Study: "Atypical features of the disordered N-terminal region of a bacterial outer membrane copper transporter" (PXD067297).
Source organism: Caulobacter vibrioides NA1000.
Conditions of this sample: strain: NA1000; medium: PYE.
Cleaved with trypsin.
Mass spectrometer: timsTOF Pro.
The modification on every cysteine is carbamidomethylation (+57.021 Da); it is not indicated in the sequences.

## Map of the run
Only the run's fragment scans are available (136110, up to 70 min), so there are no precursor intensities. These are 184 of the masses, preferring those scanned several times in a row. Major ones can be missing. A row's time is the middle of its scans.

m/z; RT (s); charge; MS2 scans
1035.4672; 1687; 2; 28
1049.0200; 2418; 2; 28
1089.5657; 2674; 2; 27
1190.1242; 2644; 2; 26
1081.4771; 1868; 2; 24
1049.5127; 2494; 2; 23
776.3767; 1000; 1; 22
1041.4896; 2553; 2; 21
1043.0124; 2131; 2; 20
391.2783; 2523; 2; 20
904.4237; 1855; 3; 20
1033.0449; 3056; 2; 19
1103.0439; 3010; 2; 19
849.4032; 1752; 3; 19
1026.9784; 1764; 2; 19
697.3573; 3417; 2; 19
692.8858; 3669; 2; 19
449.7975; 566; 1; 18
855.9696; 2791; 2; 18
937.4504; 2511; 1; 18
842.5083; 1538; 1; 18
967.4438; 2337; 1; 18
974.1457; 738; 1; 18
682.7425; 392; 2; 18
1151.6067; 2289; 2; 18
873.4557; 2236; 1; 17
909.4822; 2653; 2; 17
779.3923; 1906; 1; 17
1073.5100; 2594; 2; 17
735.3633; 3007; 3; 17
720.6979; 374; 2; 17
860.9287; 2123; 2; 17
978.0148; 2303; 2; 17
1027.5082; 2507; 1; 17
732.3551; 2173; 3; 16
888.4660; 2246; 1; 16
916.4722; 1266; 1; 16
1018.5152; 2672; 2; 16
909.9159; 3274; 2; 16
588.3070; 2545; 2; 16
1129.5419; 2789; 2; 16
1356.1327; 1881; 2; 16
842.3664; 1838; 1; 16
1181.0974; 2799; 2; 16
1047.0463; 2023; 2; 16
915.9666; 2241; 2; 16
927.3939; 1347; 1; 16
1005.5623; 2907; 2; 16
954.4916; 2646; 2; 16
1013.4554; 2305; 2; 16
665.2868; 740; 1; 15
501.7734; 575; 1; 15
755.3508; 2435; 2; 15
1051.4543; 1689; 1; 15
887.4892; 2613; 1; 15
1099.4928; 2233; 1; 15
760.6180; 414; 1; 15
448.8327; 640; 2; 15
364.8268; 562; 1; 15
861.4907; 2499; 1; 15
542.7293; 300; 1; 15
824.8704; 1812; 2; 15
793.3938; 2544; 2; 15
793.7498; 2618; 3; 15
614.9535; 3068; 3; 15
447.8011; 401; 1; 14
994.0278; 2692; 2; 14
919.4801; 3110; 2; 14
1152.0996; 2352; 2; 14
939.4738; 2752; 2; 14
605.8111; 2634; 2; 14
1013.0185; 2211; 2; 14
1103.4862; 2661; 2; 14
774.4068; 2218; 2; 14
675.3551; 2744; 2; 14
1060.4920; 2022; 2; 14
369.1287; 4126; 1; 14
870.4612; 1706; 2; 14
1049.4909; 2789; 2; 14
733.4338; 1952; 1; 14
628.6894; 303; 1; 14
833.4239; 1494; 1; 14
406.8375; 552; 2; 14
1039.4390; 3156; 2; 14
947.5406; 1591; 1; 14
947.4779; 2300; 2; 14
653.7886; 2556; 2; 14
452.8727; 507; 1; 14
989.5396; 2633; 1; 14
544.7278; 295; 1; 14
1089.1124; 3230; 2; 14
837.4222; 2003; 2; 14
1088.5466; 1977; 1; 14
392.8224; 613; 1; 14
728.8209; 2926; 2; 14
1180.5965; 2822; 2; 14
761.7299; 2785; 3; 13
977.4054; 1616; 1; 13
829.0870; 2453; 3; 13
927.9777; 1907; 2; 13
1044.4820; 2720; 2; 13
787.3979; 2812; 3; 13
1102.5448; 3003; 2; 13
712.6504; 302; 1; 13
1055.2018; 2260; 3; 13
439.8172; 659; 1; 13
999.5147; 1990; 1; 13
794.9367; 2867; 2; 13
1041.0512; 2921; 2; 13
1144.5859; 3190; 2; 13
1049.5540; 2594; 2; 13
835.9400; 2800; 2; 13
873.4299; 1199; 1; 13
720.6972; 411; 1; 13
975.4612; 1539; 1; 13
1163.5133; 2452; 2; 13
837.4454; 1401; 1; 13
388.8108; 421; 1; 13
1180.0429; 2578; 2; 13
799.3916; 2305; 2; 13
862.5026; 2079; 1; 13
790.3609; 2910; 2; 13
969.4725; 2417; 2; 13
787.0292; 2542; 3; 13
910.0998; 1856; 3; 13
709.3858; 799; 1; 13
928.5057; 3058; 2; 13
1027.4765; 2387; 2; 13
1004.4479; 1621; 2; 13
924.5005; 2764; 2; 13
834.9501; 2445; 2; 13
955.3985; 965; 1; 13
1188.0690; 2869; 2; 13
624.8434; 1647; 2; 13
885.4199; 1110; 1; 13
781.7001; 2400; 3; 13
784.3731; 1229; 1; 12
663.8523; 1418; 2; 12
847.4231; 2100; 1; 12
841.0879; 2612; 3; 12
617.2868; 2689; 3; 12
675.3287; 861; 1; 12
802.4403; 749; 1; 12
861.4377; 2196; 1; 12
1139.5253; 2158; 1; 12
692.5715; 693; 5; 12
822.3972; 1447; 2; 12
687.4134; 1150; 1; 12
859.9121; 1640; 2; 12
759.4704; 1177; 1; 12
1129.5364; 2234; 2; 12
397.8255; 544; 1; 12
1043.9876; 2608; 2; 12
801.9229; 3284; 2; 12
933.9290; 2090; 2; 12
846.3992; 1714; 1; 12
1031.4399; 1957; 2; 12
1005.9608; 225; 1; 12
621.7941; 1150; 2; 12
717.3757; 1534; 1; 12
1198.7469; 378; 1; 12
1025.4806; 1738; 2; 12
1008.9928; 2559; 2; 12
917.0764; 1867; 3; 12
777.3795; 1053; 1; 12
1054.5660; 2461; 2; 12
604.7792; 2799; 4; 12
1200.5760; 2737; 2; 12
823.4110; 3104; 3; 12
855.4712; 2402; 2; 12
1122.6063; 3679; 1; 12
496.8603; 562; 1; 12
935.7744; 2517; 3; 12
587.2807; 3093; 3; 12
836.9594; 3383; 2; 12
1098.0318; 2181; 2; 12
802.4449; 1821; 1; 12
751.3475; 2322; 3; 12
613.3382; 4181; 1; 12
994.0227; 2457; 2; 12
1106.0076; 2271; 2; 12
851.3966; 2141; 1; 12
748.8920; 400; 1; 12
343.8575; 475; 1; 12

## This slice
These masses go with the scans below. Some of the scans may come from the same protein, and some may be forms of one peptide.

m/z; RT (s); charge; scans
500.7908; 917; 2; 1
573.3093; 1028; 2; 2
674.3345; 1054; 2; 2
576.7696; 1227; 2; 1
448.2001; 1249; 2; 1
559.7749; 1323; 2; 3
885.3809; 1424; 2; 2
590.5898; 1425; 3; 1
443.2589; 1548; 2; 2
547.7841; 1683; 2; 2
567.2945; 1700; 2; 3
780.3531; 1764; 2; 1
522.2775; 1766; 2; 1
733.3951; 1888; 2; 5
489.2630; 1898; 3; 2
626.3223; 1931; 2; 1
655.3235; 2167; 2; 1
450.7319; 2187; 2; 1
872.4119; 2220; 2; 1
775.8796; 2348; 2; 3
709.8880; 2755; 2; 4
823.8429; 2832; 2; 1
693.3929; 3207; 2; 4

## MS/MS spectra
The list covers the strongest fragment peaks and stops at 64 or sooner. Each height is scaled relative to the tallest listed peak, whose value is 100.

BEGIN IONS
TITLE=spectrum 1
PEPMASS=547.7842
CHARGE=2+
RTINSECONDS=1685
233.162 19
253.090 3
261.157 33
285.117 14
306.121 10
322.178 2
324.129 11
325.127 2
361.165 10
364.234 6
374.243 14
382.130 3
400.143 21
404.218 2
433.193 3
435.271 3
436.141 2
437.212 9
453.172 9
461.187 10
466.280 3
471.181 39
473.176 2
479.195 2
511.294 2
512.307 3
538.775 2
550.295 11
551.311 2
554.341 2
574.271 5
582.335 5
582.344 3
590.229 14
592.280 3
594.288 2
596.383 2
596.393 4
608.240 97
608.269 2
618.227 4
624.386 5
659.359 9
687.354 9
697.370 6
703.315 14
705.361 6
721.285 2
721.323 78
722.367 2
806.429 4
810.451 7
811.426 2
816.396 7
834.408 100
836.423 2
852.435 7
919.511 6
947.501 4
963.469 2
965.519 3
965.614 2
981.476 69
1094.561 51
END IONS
Ions assigned: 285.117 [y_2 +HE]; 400.143 [y_3 +D]; 471.181 [y_4 +A]; 608.240 [y_5 +H]; 721.323 [y_6 +L]; 361.165 [y_6++]; 834.408 [y_7 +I]; 981.476 [y_8 +F]; 261.157 [b_2 +IF]; 374.243 [b_3 +I]; 624.386 [b_5 +LH]; 810.451 [b_7 +AD]; 947.501 [b_8 +H]; 382.130 [y_3-H2O]; 453.172 [y_4-H2O]; 590.229 [y_5-H2O]; 703.315 [y_6-H2O]; 816.396 [y_7-H2O]; 963.469 [y_8-H2O]; 233.162 [a_2]; 596.393 [a_5]; 919.511 [a_8]; 538.775 [precursor-H2O++]; 1094.561 [precursor]; 253.090 [int(DH)]; 324.129 [int(HAD)]; 364.234 [int(ILH)]; 435.271 [int(ILHA)]; 437.212 [int(LHAD)]; 461.187 [int(HADH)]
Top hit: IFILHADHE
Est. probability: 0.99
Source protein: Citrate synthase (CCNA_01983, A0A0H3C985)

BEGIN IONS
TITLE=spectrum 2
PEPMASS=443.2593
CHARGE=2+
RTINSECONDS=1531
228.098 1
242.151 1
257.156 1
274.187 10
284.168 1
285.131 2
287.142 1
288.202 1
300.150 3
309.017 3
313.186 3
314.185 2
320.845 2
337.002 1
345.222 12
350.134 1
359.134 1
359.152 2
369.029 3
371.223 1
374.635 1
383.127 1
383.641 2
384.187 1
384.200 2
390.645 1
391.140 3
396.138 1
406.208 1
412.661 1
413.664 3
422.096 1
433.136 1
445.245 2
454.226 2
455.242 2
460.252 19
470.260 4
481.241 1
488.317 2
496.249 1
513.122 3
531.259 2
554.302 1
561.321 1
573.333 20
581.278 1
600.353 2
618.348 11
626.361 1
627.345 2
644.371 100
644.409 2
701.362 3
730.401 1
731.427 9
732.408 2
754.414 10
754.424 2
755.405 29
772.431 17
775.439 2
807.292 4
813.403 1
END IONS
Ions assigned: 274.187 [y_2 +VR]; 345.222 [y_3 +A]; 460.252 [y_4 +D]; 573.333 [y_5 +L]; 644.371 [y_6 +A]; 772.431 [y_7 +Q]; 242.151 [b_2 +LQ]; 313.186 [b_3 +A]; 257.156 [y_2-NH3]; 626.361 [y_6-H2O]; 627.345 [y_6-NH3]; 754.424 [y_7-H2O]; 755.405 [y_7-NH3]
Top hit: LQALDAVR
Est. probability: 0.99
Source protein: Phenylalanine--tRNA ligase alpha subunit (pheS, B8H307)

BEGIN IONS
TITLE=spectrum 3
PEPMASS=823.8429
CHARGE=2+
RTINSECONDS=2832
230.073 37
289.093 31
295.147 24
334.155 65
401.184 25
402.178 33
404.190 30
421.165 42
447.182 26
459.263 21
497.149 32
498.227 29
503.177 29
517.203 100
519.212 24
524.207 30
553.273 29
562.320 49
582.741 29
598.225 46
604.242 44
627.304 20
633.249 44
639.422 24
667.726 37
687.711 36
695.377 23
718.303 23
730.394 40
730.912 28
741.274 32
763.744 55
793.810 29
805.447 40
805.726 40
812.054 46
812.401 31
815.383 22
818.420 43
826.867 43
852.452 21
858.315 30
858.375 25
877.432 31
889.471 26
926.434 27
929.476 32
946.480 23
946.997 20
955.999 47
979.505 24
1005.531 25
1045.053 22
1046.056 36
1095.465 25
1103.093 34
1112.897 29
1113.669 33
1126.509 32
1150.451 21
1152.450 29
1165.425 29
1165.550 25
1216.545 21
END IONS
Ions assigned: 498.227 [y_5]; 289.093 [b_3 +ACG]; 402.178 [b_4 +I]; 517.203 [b_5 +D]; 858.315 [b_8 +PDE]
Top hit: ACGIDPDEYQGFAFG
Est. probability: 0.75
Alternatives: another sequence or form - 0.25
Source protein: Phenylalanine--tRNA ligase alpha subunit (pheS, B8H307), if the peptide is right

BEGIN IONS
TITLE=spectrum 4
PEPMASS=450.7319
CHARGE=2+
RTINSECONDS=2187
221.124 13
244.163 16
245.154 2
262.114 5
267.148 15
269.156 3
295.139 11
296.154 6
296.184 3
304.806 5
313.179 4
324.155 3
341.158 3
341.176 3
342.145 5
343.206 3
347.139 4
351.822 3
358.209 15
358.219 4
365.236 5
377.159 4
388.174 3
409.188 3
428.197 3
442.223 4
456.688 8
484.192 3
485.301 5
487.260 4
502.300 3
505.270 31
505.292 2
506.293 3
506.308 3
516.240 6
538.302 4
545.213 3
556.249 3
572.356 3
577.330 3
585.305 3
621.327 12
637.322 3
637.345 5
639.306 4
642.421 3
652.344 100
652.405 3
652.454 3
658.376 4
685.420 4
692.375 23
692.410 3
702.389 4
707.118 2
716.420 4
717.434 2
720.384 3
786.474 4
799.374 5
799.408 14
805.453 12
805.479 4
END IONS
Ions assigned: 244.163 [y_2 +PK]; 358.209 [y_3 +N]; 505.270 [y_4 +F]; 652.344 [y_5 +F]; 799.408 [y_6 +F]; 341.176 [y_3-NH3]; 487.260 [y_4-H2O]; 221.124 [a_2]; 442.223 [precursor-NH3++]; 556.249 [int(FFFN)]
Top hit: TFFFNPK
Est. probability: 0.99
Source protein: Phenylalanine--tRNA ligase alpha subunit (pheS, B8H307)

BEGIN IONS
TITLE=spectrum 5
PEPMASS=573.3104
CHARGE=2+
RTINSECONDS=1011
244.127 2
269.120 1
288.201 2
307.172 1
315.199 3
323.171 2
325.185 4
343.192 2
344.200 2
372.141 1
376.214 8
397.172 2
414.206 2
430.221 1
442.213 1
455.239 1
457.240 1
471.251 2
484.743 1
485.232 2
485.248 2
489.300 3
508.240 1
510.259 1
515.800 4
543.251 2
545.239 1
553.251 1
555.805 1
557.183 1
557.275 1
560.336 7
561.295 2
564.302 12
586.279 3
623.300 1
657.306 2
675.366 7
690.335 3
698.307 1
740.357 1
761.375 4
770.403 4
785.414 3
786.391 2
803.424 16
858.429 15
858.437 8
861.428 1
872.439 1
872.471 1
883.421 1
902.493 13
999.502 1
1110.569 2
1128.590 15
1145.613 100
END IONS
Ions assigned: 376.214 [y_3 +TQK]; 489.300 [y_4 +I]; 560.336 [y_5 +A]; 675.366 [y_6 +D]; 803.424 [y_7 +Q]; 902.493 [y_8 +V]; 515.800 [y_9++ +K]; 244.127 [b_2 +DK]; 343.192 [b_3 +V]; 471.251 [b_4 +Q]; 586.279 [b_5 +D]; 657.306 [b_6 +A]; 770.403 [b_7 +I]; 999.502 [b_9 +TQ]; 785.414 [y_7-H2O]; 786.391 [y_7-NH3]; 325.185 [b_3-H2O]; 315.199 [a_3]; 564.302 [precursor-H2O++]; 1145.613 [precursor]
Top hit: DKVQDAITQK
Est. probability: 0.99
Source protein: Phenylalanine--tRNA ligase alpha subunit (pheS, B8H307)
Probably mixed in: ASQPAEGTDLR (2+, m/z 572.78): 288.201 [y_2]; 561.295 [y_5]; 690.335 [y_6]; 761.375 [y_7]; 858.429 [y_8]

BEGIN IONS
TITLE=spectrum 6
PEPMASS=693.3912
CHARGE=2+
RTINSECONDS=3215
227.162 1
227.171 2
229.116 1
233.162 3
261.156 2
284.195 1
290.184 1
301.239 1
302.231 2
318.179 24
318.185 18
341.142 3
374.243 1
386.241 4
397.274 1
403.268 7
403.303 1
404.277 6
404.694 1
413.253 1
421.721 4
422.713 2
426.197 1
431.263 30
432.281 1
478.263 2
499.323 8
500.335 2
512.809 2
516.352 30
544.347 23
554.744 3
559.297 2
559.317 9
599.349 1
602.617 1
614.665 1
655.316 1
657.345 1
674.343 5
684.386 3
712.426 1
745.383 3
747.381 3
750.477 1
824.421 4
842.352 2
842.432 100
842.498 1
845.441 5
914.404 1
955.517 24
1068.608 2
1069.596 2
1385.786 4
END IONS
Ions assigned: 559.317 [y_5]; 674.343 [y_6 +D]; 745.383 [y_7 +A]; 842.432 [y_8 +P]; 421.721 [y_8++]; 955.517 [y_9 +L]; 478.263 [y_9++]; 1068.608 [y_10 +L]; 318.179 [b_3 +LGF]; 431.263 [b_4 +L]; 544.347 [b_5 +L]; 824.421 [y_8-H2O]; 413.253 [b_4-H2O]; 290.184 [a_3]; 403.268 [a_4]; 516.352 [a_5]; 684.386 [precursor-H2O++]; 229.116 [int(LD)]; 341.142 [int(PADG)]; 374.243 [int(FLL)]
Top hit: LGFLLPADGVLDR
Est. probability: 0.99
Source protein: GumN superfamily protein (CCNA_03815, A0A0H3CEF6)

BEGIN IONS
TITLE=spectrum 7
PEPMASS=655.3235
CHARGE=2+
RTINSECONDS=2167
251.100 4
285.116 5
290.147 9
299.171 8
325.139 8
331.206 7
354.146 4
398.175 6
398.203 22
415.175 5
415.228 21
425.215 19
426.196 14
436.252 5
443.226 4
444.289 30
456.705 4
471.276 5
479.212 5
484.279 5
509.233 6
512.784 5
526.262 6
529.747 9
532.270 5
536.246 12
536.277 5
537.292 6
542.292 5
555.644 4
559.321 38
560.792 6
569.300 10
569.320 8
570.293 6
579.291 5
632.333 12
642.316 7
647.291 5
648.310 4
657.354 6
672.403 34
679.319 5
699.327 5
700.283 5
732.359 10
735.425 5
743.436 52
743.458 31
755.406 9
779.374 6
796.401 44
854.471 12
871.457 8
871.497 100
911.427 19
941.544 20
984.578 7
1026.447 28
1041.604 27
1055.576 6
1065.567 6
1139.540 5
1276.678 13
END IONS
Ions assigned: 290.147 [y_2 +DR]; 796.401 [y_6]; 911.427 [y_7 +D]; 1026.447 [y_8 +N(+0.98)]; 1139.540 [y_9 +L]; 779.374 [y_6-NH3]
Top hit: VALN(+0.98)DPYFVDR
Est. probability: 0.90
Source protein: Citrate synthase (CCNA_01983, A0A0H3C985)

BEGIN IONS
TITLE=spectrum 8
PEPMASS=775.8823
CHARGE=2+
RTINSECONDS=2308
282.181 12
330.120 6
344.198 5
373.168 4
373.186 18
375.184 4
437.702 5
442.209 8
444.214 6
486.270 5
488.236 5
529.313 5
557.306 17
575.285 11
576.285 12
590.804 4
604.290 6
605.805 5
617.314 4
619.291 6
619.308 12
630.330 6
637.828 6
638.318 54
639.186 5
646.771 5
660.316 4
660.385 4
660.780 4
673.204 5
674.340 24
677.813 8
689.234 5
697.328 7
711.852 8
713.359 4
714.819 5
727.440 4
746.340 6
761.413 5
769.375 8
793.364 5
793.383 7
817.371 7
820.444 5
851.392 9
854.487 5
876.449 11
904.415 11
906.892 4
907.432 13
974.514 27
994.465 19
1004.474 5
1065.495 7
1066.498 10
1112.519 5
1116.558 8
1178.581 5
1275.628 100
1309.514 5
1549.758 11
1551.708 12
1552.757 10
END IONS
Ions assigned: 793.383 [y_7]; 907.432 [y_8 +N]; 994.465 [y_9 +S]; 1065.495 [y_10 +A]; 1178.581 [y_11 +I]; 1275.628 [y_12 +P]; 638.318 [y_12++]; 711.852 [y_13++ +F]; 373.186 [b_4]; 486.270 [b_5 +I]; 557.306 [b_6 +A]; 529.313 [a_6]; 282.181 [int(PIA)]
Top hit: AGFPIASNGDFEAVR
Est. probability: 0.99
Source protein: 2-isopropylmalate synthase (leuA, B8H607)

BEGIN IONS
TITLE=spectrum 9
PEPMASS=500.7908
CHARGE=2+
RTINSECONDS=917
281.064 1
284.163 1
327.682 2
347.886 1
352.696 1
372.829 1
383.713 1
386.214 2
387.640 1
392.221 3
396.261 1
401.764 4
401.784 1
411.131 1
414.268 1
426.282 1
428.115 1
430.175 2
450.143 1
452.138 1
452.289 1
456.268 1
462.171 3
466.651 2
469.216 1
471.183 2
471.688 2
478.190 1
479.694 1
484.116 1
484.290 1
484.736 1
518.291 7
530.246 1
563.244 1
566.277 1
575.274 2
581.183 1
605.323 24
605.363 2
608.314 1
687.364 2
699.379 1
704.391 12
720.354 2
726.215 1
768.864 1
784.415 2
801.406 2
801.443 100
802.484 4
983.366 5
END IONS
Ions assigned: 518.291 [y_4]; 605.323 [y_5 +S]; 704.391 [y_6 +V]; 352.696 [y_6++]; 801.443 [y_7 +P]; 396.261 [b_4]; 687.364 [y_6-NH3]; 784.415 [y_7-NH3]; 392.221 [y_7-H2O++]; 456.268 [y_8-H2O++]; 284.163 [b_6-NH3++]
Top hit: AKPVSTIER
Est. probability: 0.98
Source protein: GumN superfamily protein (CCNA_03815, A0A0H3CEF6)

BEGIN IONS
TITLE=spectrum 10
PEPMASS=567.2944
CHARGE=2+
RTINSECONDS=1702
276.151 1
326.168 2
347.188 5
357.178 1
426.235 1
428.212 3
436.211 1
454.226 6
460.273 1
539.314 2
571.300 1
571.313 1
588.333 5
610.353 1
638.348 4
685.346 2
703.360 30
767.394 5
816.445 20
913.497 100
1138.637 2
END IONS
Ions assigned: 276.151 [y_2 +EK]; 347.188 [y_3 +A]; 460.273 [y_4 +L]; 588.333 [y_5 +Q]; 703.360 [y_6 +D]; 816.445 [y_7 +I]; 913.497 [y_8 +P]; 571.313 [y_5-NH3]; 685.346 [y_6-H2O]; 326.168 [int(PID)]; 357.178 [int(IDQ)]; 428.212 [int(DQLA)]; 454.226 [int(PIDQ)]; 638.348 [int(PIDQLA)]
Top hit: GYPIDQLAEK
Est. probability: 0.99
Source protein: Citrate synthase (CCNA_01983, A0A0H3C985)

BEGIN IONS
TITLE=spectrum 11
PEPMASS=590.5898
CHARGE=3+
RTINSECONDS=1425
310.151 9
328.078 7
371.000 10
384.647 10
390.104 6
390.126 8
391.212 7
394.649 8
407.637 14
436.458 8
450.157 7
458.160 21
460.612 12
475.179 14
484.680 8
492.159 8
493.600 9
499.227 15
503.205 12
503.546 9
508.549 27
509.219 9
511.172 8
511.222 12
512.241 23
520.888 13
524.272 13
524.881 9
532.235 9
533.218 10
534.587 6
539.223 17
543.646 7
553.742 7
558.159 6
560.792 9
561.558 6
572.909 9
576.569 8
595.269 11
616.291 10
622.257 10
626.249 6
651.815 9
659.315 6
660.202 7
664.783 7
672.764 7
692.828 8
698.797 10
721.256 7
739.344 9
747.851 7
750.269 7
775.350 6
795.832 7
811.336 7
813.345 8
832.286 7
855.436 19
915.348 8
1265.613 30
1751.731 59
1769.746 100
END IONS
Ions assigned: 512.241 [y_4]; 659.315 [y_5 +F]; 855.436 [y_7 +PV]; 1265.613 [y_11]; 747.851 [y_13++ +ND]; 390.104 [b_3 +CDN]; 407.637 [b_7++]; 458.160 [b_8++ +T]; 739.344 [y_13-NH3++]; 558.159 [b_5-H2O]; 660.202 [b_6-NH3]; 1769.746 [precursor]
Top hit: CDNDATHTPVFHQVE
Est. probability: 0.99
Source protein: Phenylalanine--tRNA ligase alpha subunit (pheS, B8H307)

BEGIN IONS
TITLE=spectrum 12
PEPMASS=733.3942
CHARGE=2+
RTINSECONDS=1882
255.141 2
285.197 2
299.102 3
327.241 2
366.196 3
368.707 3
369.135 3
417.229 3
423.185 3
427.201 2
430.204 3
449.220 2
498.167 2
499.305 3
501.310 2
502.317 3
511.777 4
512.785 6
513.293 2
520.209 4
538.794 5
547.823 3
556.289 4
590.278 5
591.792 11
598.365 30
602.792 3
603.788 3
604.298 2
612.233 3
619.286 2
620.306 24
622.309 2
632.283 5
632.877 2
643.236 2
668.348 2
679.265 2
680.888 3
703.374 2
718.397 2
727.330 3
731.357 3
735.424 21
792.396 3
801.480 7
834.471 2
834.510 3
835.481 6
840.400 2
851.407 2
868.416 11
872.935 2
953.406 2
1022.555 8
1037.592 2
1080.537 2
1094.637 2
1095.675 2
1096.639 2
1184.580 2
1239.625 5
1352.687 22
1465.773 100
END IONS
Ions assigned: 501.310 [y_4]; 598.365 [y_5 +P]; 735.424 [y_6 +H]; 1022.555 [y_9 +GMV]; 511.777 [y_9++]; 591.792 [y_10++ +C]; 620.306 [y_11++ +G]; 1352.687 [y_12 +L]; 632.283 [b_6]; 731.357 [b_7 +V]; 868.416 [b_8 +H]; 718.397 [y_6-NH3]; 1465.773 [precursor]
Top hit: ILGCGMVHPNVLR
Est. probability: 0.99
Source protein: Phenylalanine--tRNA ligase alpha subunit (pheS, B8H307)

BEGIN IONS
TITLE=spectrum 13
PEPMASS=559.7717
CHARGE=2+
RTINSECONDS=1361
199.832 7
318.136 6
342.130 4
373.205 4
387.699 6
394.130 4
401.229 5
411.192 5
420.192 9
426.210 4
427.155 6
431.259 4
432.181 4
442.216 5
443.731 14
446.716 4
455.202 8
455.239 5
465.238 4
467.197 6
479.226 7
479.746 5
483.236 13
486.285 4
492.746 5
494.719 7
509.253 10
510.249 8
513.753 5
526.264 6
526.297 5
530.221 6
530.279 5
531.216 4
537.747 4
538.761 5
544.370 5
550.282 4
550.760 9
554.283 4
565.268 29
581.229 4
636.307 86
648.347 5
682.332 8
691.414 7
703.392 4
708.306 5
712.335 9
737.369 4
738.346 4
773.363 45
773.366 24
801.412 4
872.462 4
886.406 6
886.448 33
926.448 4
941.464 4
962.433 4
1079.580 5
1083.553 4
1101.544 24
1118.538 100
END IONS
Ions assigned: 565.268 [y_4]; 636.307 [y_5 +A]; 773.366 [y_6 +H]; 886.448 [y_7 +L]; 443.731 [y_7++]; 509.253 [y_8++ +M]; 483.236 [b_4]; 682.332 [b_6 +AQ]; 455.239 [a_4]; 1118.538 [precursor]
Top hit: TMLHAQFDR
Est. probability: 0.99
Source protein: Citrate synthase (CCNA_01983, A0A0H3C985)

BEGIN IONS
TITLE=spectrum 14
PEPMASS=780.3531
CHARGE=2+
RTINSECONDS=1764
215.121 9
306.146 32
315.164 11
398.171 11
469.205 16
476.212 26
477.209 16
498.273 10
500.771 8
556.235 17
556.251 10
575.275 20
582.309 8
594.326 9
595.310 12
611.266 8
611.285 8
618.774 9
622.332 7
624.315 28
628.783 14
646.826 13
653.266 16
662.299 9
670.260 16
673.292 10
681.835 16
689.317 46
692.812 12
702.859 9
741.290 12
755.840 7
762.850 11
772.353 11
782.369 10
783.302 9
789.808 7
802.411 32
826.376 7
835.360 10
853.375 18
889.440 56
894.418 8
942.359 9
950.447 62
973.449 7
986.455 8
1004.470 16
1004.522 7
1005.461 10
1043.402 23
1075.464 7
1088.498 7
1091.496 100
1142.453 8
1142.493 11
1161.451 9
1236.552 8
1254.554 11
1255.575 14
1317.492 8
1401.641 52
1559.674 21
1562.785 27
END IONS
Ions assigned: 476.212 [y_4]; 575.275 [y_5 +V]; 689.317 [y_6 +N]; 802.411 [y_7 +I]; 889.440 [y_8 +S]; 1004.470 [y_9 +D]; 1091.496 [y_10 +S]; 1254.554 [y_11 +Y]; 1401.641 [y_12 +F]; 306.146 [b_3 +SAF]; 469.205 [b_4 +Y]; 556.235 [b_5 +S]; 986.455 [y_9-H2O]; 1236.552 [y_11-H2O]; 618.774 [y_11-H2O++]; 692.812 [y_12-NH3++]; 653.266 [b_6-H2O]; 853.375 [b_8-H2O]; 315.164 [int(SIN)]; 398.171 [int(FYS)]
Top hit: SAFYSDSINVDDAR
Est. probability: 0.99
Source protein: Citrate synthase (CCNA_01983, A0A0H3C985)

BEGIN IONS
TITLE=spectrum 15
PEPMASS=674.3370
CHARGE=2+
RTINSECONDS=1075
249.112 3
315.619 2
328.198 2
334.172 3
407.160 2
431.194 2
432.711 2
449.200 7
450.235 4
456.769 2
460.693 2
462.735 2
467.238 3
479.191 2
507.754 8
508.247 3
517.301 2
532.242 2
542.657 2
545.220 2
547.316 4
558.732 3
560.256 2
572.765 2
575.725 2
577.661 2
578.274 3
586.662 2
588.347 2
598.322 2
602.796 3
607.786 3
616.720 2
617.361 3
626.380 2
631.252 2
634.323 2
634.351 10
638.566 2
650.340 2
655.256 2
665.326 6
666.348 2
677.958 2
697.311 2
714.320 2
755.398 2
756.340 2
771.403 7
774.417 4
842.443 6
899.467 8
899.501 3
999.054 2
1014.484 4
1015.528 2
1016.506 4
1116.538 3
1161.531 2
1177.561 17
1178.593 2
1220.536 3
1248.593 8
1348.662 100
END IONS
Ions assigned: 547.316 [y_5]; 634.351 [y_6 +S]; 771.403 [y_7 +H]; 842.443 [y_8 +A]; 899.467 [y_9 +G]; 450.235 [y_9++]; 1014.484 [y_10 +D]; 507.754 [y_10++]; 1177.561 [y_11 +Y]; 1248.593 [y_12 +A]; 334.172 [b_3 +VAY]; 449.200 [b_4 +D]; 714.320 [b_7 +GAH]; 1116.538 [b_11]; 328.198 [y_3-NH3]; 431.194 [b_4-H2O]; 578.274 [b_12-H2O++]; 665.326 [precursor-H2O++]
Top hit: VAYDGAHSTTIGR
Est. probability: 0.99
Source protein: GumN superfamily protein (CCNA_03815, A0A0H3CEF6)

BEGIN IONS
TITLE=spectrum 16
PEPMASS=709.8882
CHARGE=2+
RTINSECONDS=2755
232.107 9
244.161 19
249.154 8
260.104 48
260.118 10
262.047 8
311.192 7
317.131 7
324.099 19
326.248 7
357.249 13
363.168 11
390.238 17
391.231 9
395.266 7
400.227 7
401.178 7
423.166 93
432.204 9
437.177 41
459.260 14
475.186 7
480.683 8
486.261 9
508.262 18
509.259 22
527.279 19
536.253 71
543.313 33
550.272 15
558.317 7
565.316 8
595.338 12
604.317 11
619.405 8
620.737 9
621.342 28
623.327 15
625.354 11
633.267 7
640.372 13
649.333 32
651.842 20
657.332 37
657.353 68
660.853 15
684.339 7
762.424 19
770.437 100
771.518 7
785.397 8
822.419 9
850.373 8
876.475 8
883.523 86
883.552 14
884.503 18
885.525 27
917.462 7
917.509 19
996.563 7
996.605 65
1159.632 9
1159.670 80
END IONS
Ions assigned: 244.161 [y_2 +PK]; 357.249 [y_3 +L]; 543.313 [y_5 +GE]; 657.353 [y_6 +N]; 770.437 [y_7 +L]; 883.523 [y_8 +L]; 996.605 [y_9 +L]; 1159.670 [y_10 +Y]; 260.104 [b_2 +VC]; 423.166 [b_3 +Y]; 536.253 [b_4 +L]; 649.333 [b_5 +L]; 762.424 [b_6 +L]; 876.475 [b_7 +N]; 651.842 [y_11-NH3++]; 232.107 [a_2]; 621.342 [a_5]; 324.099 [int(CY)]; 390.238 [int(YLL)]
Top hit: VCYLLLNGELPK
Est. probability: 0.99
Source protein: Citrate synthase (CCNA_01983, A0A0H3C985)

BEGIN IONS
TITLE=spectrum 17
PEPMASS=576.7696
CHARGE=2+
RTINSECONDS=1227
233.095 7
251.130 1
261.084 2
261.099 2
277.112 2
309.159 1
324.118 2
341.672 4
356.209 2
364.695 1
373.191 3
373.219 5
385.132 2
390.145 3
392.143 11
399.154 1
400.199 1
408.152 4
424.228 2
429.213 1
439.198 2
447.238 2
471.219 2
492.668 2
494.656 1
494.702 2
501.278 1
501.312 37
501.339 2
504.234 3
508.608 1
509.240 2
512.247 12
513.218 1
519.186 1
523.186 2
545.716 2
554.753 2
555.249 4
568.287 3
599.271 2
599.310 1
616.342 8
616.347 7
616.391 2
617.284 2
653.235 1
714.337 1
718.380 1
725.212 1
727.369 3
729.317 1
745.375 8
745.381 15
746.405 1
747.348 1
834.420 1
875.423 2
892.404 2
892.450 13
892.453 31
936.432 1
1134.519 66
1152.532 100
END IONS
Ions assigned: 501.312 [y_4]; 616.342 [y_5 +D]; 745.381 [y_6 +E]; 373.191 [y_6++]; 892.453 [y_7 +F]; 512.247 [y_8++ +M]; 408.152 [b_3 +EMF]; 599.310 [y_5-NH3]; 727.369 [y_6-H2O]; 875.423 [y_7-NH3]; 390.145 [b_3-H2O]; 519.186 [b_4-H2O]; 233.095 [a_2]; 1152.532 [precursor]; 392.143 [int(FED)]; 523.186 [int(MFED)]
Top hit: EMFEDPTRK
Est. probability: 0.99
Source protein: Citrate synthase (CCNA_01983, A0A0H3C985)

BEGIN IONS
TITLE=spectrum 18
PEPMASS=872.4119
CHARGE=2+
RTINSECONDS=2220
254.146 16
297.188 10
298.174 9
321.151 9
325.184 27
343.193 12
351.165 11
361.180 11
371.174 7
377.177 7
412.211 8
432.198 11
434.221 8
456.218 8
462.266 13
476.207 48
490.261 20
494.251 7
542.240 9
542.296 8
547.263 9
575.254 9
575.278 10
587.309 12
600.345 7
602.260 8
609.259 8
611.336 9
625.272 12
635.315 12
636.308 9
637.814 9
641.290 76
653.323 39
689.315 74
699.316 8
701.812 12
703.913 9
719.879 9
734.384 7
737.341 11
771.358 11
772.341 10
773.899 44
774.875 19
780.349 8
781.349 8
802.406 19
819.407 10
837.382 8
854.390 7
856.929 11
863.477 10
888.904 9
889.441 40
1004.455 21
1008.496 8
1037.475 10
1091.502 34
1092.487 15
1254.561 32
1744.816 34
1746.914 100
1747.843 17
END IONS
Relative to scan 14, the neutral mass is about 184.12 Da heavier. The peaks in common include scan 14's y_4, y_5, y_6, y_7, y_8, y_9, y_10 and y_11. Moved by the same mass: scan 14's b_3 to 490.261 (b_5 here), b_4 to 653.323 (b_6 here).
Ions assigned: 361.180 [y_3 +DAR]; 476.207 [y_4 +D]; 575.278 [y_5 +V]; 689.315 [y_6 +N]; 802.406 [y_7 +I]; 889.441 [y_8 +S]; 1004.455 [y_9 +D]; 1091.502 [y_10 +S]; 1254.561 [y_11 +Y]; 780.349 [y_14++ +SAF]; 343.193 [b_4]; 490.261 [b_5 +F]; 653.323 [b_6 +Y]; 771.358 [y_14-H2O++]; 254.146 [b_3-H2O]; 325.184 [b_4-H2O]; 635.315 [b_6-H2O]; 837.382 [b_8-H2O]; 1037.475 [b_10-H2O]; 462.266 [a_5]
Top hit: ALSAFYSDSINVDDAR
Est. probability: 0.99
Source protein: Citrate synthase (CCNA_01983, A0A0H3C985)

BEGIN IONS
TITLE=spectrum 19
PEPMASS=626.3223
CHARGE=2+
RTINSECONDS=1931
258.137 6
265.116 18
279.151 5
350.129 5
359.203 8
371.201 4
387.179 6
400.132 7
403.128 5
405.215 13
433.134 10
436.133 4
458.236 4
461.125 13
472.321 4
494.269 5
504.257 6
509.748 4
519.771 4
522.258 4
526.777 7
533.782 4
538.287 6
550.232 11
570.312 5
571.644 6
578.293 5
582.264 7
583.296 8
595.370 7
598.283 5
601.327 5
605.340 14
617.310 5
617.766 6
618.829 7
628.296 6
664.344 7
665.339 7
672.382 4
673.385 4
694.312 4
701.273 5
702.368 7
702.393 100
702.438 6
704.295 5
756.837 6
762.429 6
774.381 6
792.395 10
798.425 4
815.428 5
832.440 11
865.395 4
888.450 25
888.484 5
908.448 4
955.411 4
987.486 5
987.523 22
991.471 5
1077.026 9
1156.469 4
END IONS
Ions assigned: 359.203 [y_3 +SPR]; 605.340 [y_5 +FV]; 702.393 [y_6 +P]; 888.450 [y_8 +GQ(+0.98)]; 987.523 [y_9 +V]; 494.269 [y_9++]; 265.116 [b_2 +YT]; 617.310 [precursor-H2O++]
Top hit: YTVGQ(+0.98)PFVSPR
Est. probability: 0.95
Source protein: Citrate synthase (CCNA_01983, A0A0H3C985)

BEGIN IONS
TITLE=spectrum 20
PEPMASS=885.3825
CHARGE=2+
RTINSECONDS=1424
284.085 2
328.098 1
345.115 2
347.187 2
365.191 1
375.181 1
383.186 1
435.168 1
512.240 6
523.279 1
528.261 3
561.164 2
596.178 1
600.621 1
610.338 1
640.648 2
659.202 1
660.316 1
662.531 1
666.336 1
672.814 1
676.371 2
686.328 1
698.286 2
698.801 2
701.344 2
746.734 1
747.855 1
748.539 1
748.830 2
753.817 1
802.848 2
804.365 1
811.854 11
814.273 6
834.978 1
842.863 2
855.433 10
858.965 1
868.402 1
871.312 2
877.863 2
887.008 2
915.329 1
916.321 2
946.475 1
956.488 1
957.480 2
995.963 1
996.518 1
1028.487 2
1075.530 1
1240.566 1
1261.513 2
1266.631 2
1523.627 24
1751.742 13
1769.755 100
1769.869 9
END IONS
The same neutral mass as scan 11, in a different charge state and at about the same time. Shared peaks include that scan's y_4, y_7 and y_13++.
Ions assigned: 375.181 [y_3 +QVE]; 512.240 [y_4 +H]; 855.433 [y_7 +PVF]; 956.488 [y_8 +T]; 747.855 [y_13++]; 814.273 [b_7]; 915.329 [b_8 +T]; 698.286 [b_12++]; 1523.627 [b_13 +Q]; 811.854 [b_14++ +V]; 1075.530 [y_9-H2O]; 659.202 [b_6-H2O]; 753.817 [b_13-NH3++]; 802.848 [b_14-H2O++]; 1769.755 [precursor]; 365.191 [int(HQV)]
Top hit: CDNDATHTPVFHQVE
Est. probability: 0.99
Source protein: Phenylalanine--tRNA ligase alpha subunit (pheS, B8H307)

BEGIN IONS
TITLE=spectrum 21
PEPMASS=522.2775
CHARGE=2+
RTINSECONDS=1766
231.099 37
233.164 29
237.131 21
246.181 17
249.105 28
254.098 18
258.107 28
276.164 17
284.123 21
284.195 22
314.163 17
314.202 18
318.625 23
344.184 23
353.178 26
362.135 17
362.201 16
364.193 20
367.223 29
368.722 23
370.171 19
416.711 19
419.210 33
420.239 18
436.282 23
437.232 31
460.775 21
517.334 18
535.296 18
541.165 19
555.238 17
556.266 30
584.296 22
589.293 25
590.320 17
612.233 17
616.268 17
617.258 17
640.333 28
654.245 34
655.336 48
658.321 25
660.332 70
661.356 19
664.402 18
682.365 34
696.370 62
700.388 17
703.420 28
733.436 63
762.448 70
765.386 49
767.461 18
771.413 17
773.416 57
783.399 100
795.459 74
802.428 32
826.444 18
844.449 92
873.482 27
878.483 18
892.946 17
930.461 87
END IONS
Ions assigned: 249.105 [y_2 +TE]; 419.210 [y_4 +AV]; 556.266 [y_5 +H]; 655.336 [y_6 +V]; 783.399 [y_7 +Q]; 930.461 [y_8 +F]; 696.370 [b_6]; 795.459 [b_7 +V]; 231.099 [y_2-H2O]; 765.386 [y_7-H2O]; 878.483 [b_8-H2O]; 233.164 [a_2]
Top hit: LFQVHAVTE
Est. probability: 0.99
Source protein: 2-isopropylmalate synthase (leuA, B8H607)

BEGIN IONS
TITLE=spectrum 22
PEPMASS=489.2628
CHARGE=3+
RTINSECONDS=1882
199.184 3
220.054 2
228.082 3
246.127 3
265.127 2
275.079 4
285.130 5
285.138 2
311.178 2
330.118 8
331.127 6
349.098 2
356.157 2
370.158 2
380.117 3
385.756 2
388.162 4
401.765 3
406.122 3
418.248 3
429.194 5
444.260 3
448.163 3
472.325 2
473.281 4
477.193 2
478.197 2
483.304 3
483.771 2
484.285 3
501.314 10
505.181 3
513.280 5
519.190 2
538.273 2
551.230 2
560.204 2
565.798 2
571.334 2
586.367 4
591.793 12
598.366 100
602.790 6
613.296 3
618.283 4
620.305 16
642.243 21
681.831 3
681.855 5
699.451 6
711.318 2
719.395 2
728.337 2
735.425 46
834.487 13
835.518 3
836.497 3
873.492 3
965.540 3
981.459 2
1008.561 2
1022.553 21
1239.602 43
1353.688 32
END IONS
Same neutral mass as scan 12, at another charge and at about the same time. The peaks in common include that scan's y_4, y_5, y_6, y_9, y_10++ and y_11++.
Ions assigned: 501.314 [y_4]; 598.366 [y_5 +P]; 735.425 [y_6 +H]; 834.487 [y_7 +V]; 965.540 [y_8 +M]; 1022.553 [y_9 +G]; 591.793 [y_10++ +C]; 1239.602 [y_11 +G]; 620.305 [y_11++]; 483.304 [y_4-H2O]; 484.285 [y_4-NH3]; 275.079 [int(GCG)]; 349.098 [int(CGM)]; 388.162 [int(LGCG)]; 406.122 [int(GCGM)]; 448.163 [int(CGMV)]
Top hit: ILGCGMVHPNVLR
Est. probability: 0.99
Source protein: Phenylalanine--tRNA ligase alpha subunit (pheS, B8H307)

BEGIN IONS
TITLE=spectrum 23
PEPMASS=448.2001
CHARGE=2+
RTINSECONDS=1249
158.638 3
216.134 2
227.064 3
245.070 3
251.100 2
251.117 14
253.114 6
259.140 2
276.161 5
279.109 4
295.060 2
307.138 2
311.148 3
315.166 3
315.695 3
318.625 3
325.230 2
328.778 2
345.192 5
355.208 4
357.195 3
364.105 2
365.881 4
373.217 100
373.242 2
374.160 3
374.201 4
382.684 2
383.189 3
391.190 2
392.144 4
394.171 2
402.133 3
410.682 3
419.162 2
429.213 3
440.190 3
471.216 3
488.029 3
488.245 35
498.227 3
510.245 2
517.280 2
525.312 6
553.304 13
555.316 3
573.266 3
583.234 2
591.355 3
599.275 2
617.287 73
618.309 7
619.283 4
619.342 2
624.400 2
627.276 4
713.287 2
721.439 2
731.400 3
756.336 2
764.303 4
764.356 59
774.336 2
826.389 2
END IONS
Ions assigned: 276.161 [y_2 +TR]; 373.217 [y_3 +P]; 488.245 [y_4 +D]; 617.287 [y_5 +E]; 764.356 [y_6 +F]; 382.684 [y_6++]; 259.140 [y_2-NH3]; 355.208 [y_3-H2O]; 471.216 [y_4-NH3]; 599.275 [y_5-H2O]; 251.117 [a_2]; 392.144 [int(FED)]
Top hit: MFEDPTR
Est. probability: 0.99
Source protein: Citrate synthase (CCNA_01983, A0A0H3C985)

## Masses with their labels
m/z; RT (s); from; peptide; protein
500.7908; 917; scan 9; AKPVSTIER; GumN superfamily protein (A0A0H3CEF6)
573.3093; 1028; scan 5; DKVQDAITQK; pheS
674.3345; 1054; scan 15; VAYDGAHSTTIGR; GumN superfamily protein (A0A0H3CEF6)
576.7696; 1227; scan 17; EMFEDPTRK; Citrate synthase (A0A0H3C985)
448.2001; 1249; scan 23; MFEDPTR; Citrate synthase (A0A0H3C985)
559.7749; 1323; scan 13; TMLHAQFDR; Citrate synthase (A0A0H3C985)
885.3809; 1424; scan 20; CDNDATHTPVFHQVE; pheS
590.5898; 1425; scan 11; CDNDATHTPVFHQVE; pheS
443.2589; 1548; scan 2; LQALDAVR; pheS
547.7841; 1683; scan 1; IFILHADHE; Citrate synthase (A0A0H3C985)
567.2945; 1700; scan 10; GYPIDQLAEK; Citrate synthase (A0A0H3C985)
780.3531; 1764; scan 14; SAFYSDSINVDDAR; Citrate synthase (A0A0H3C985)
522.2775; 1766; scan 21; LFQVHAVTE; leuA
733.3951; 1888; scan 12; ILGCGMVHPNVLR; pheS
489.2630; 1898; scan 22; ILGCGMVHPNVLR; pheS
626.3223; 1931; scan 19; YTVGQ(+0.98)PFVSPR; Citrate synthase (A0A0H3C985)
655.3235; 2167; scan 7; VALN(+0.98)DPYFVDR; Citrate synthase (A0A0H3C985)
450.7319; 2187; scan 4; TFFFNPK; pheS
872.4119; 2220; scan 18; ALSAFYSDSINVDDAR; Citrate synthase (A0A0H3C985)
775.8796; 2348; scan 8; AGFPIASNGDFEAVR; leuA
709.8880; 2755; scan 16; VCYLLLNGELPK; Citrate synthase (A0A0H3C985)
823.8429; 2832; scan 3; ACGIDPDEYQGFAFG (uncertain); pheS, if the peptide is right
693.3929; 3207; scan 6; LGFLLPADGVLDR; GumN superfamily protein (A0A0H3CEF6)

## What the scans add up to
- Scans 1, 7, 10, 13, 14, 16, 17, 18, 19 and 23: 10 peptides of Citrate synthase (CCNA_01983, A0A0H3C985). These scans cover residues 70-79, 85-96, 111-119, 140-155, 178-188, 222-230, 344-354 and 396-404 of its 426 residues.
- Scans 2, 4, 5, 11, 12, 20 and 22: 5 peptides of Phenylalanine--tRNA ligase alpha subunit (pheS, B8H307). These scans cover residues 21-28, 65-74, 157-163, 201-215 and 285-297 of its 357 residues. Scan 3 may belong here too.
- Scans 6, 9 and 15: 3 peptides of GumN superfamily protein (CCNA_03815, A0A0H3CEF6). These scans cover residues 174-182, 225-237 and 297-309 of its 322 residues.
- Scans 8 and 21: 2 peptides of 2-isopropylmalate synthase (leuA, B8H607). These scans cover residues 55-69 and 456-464 of its 524 residues.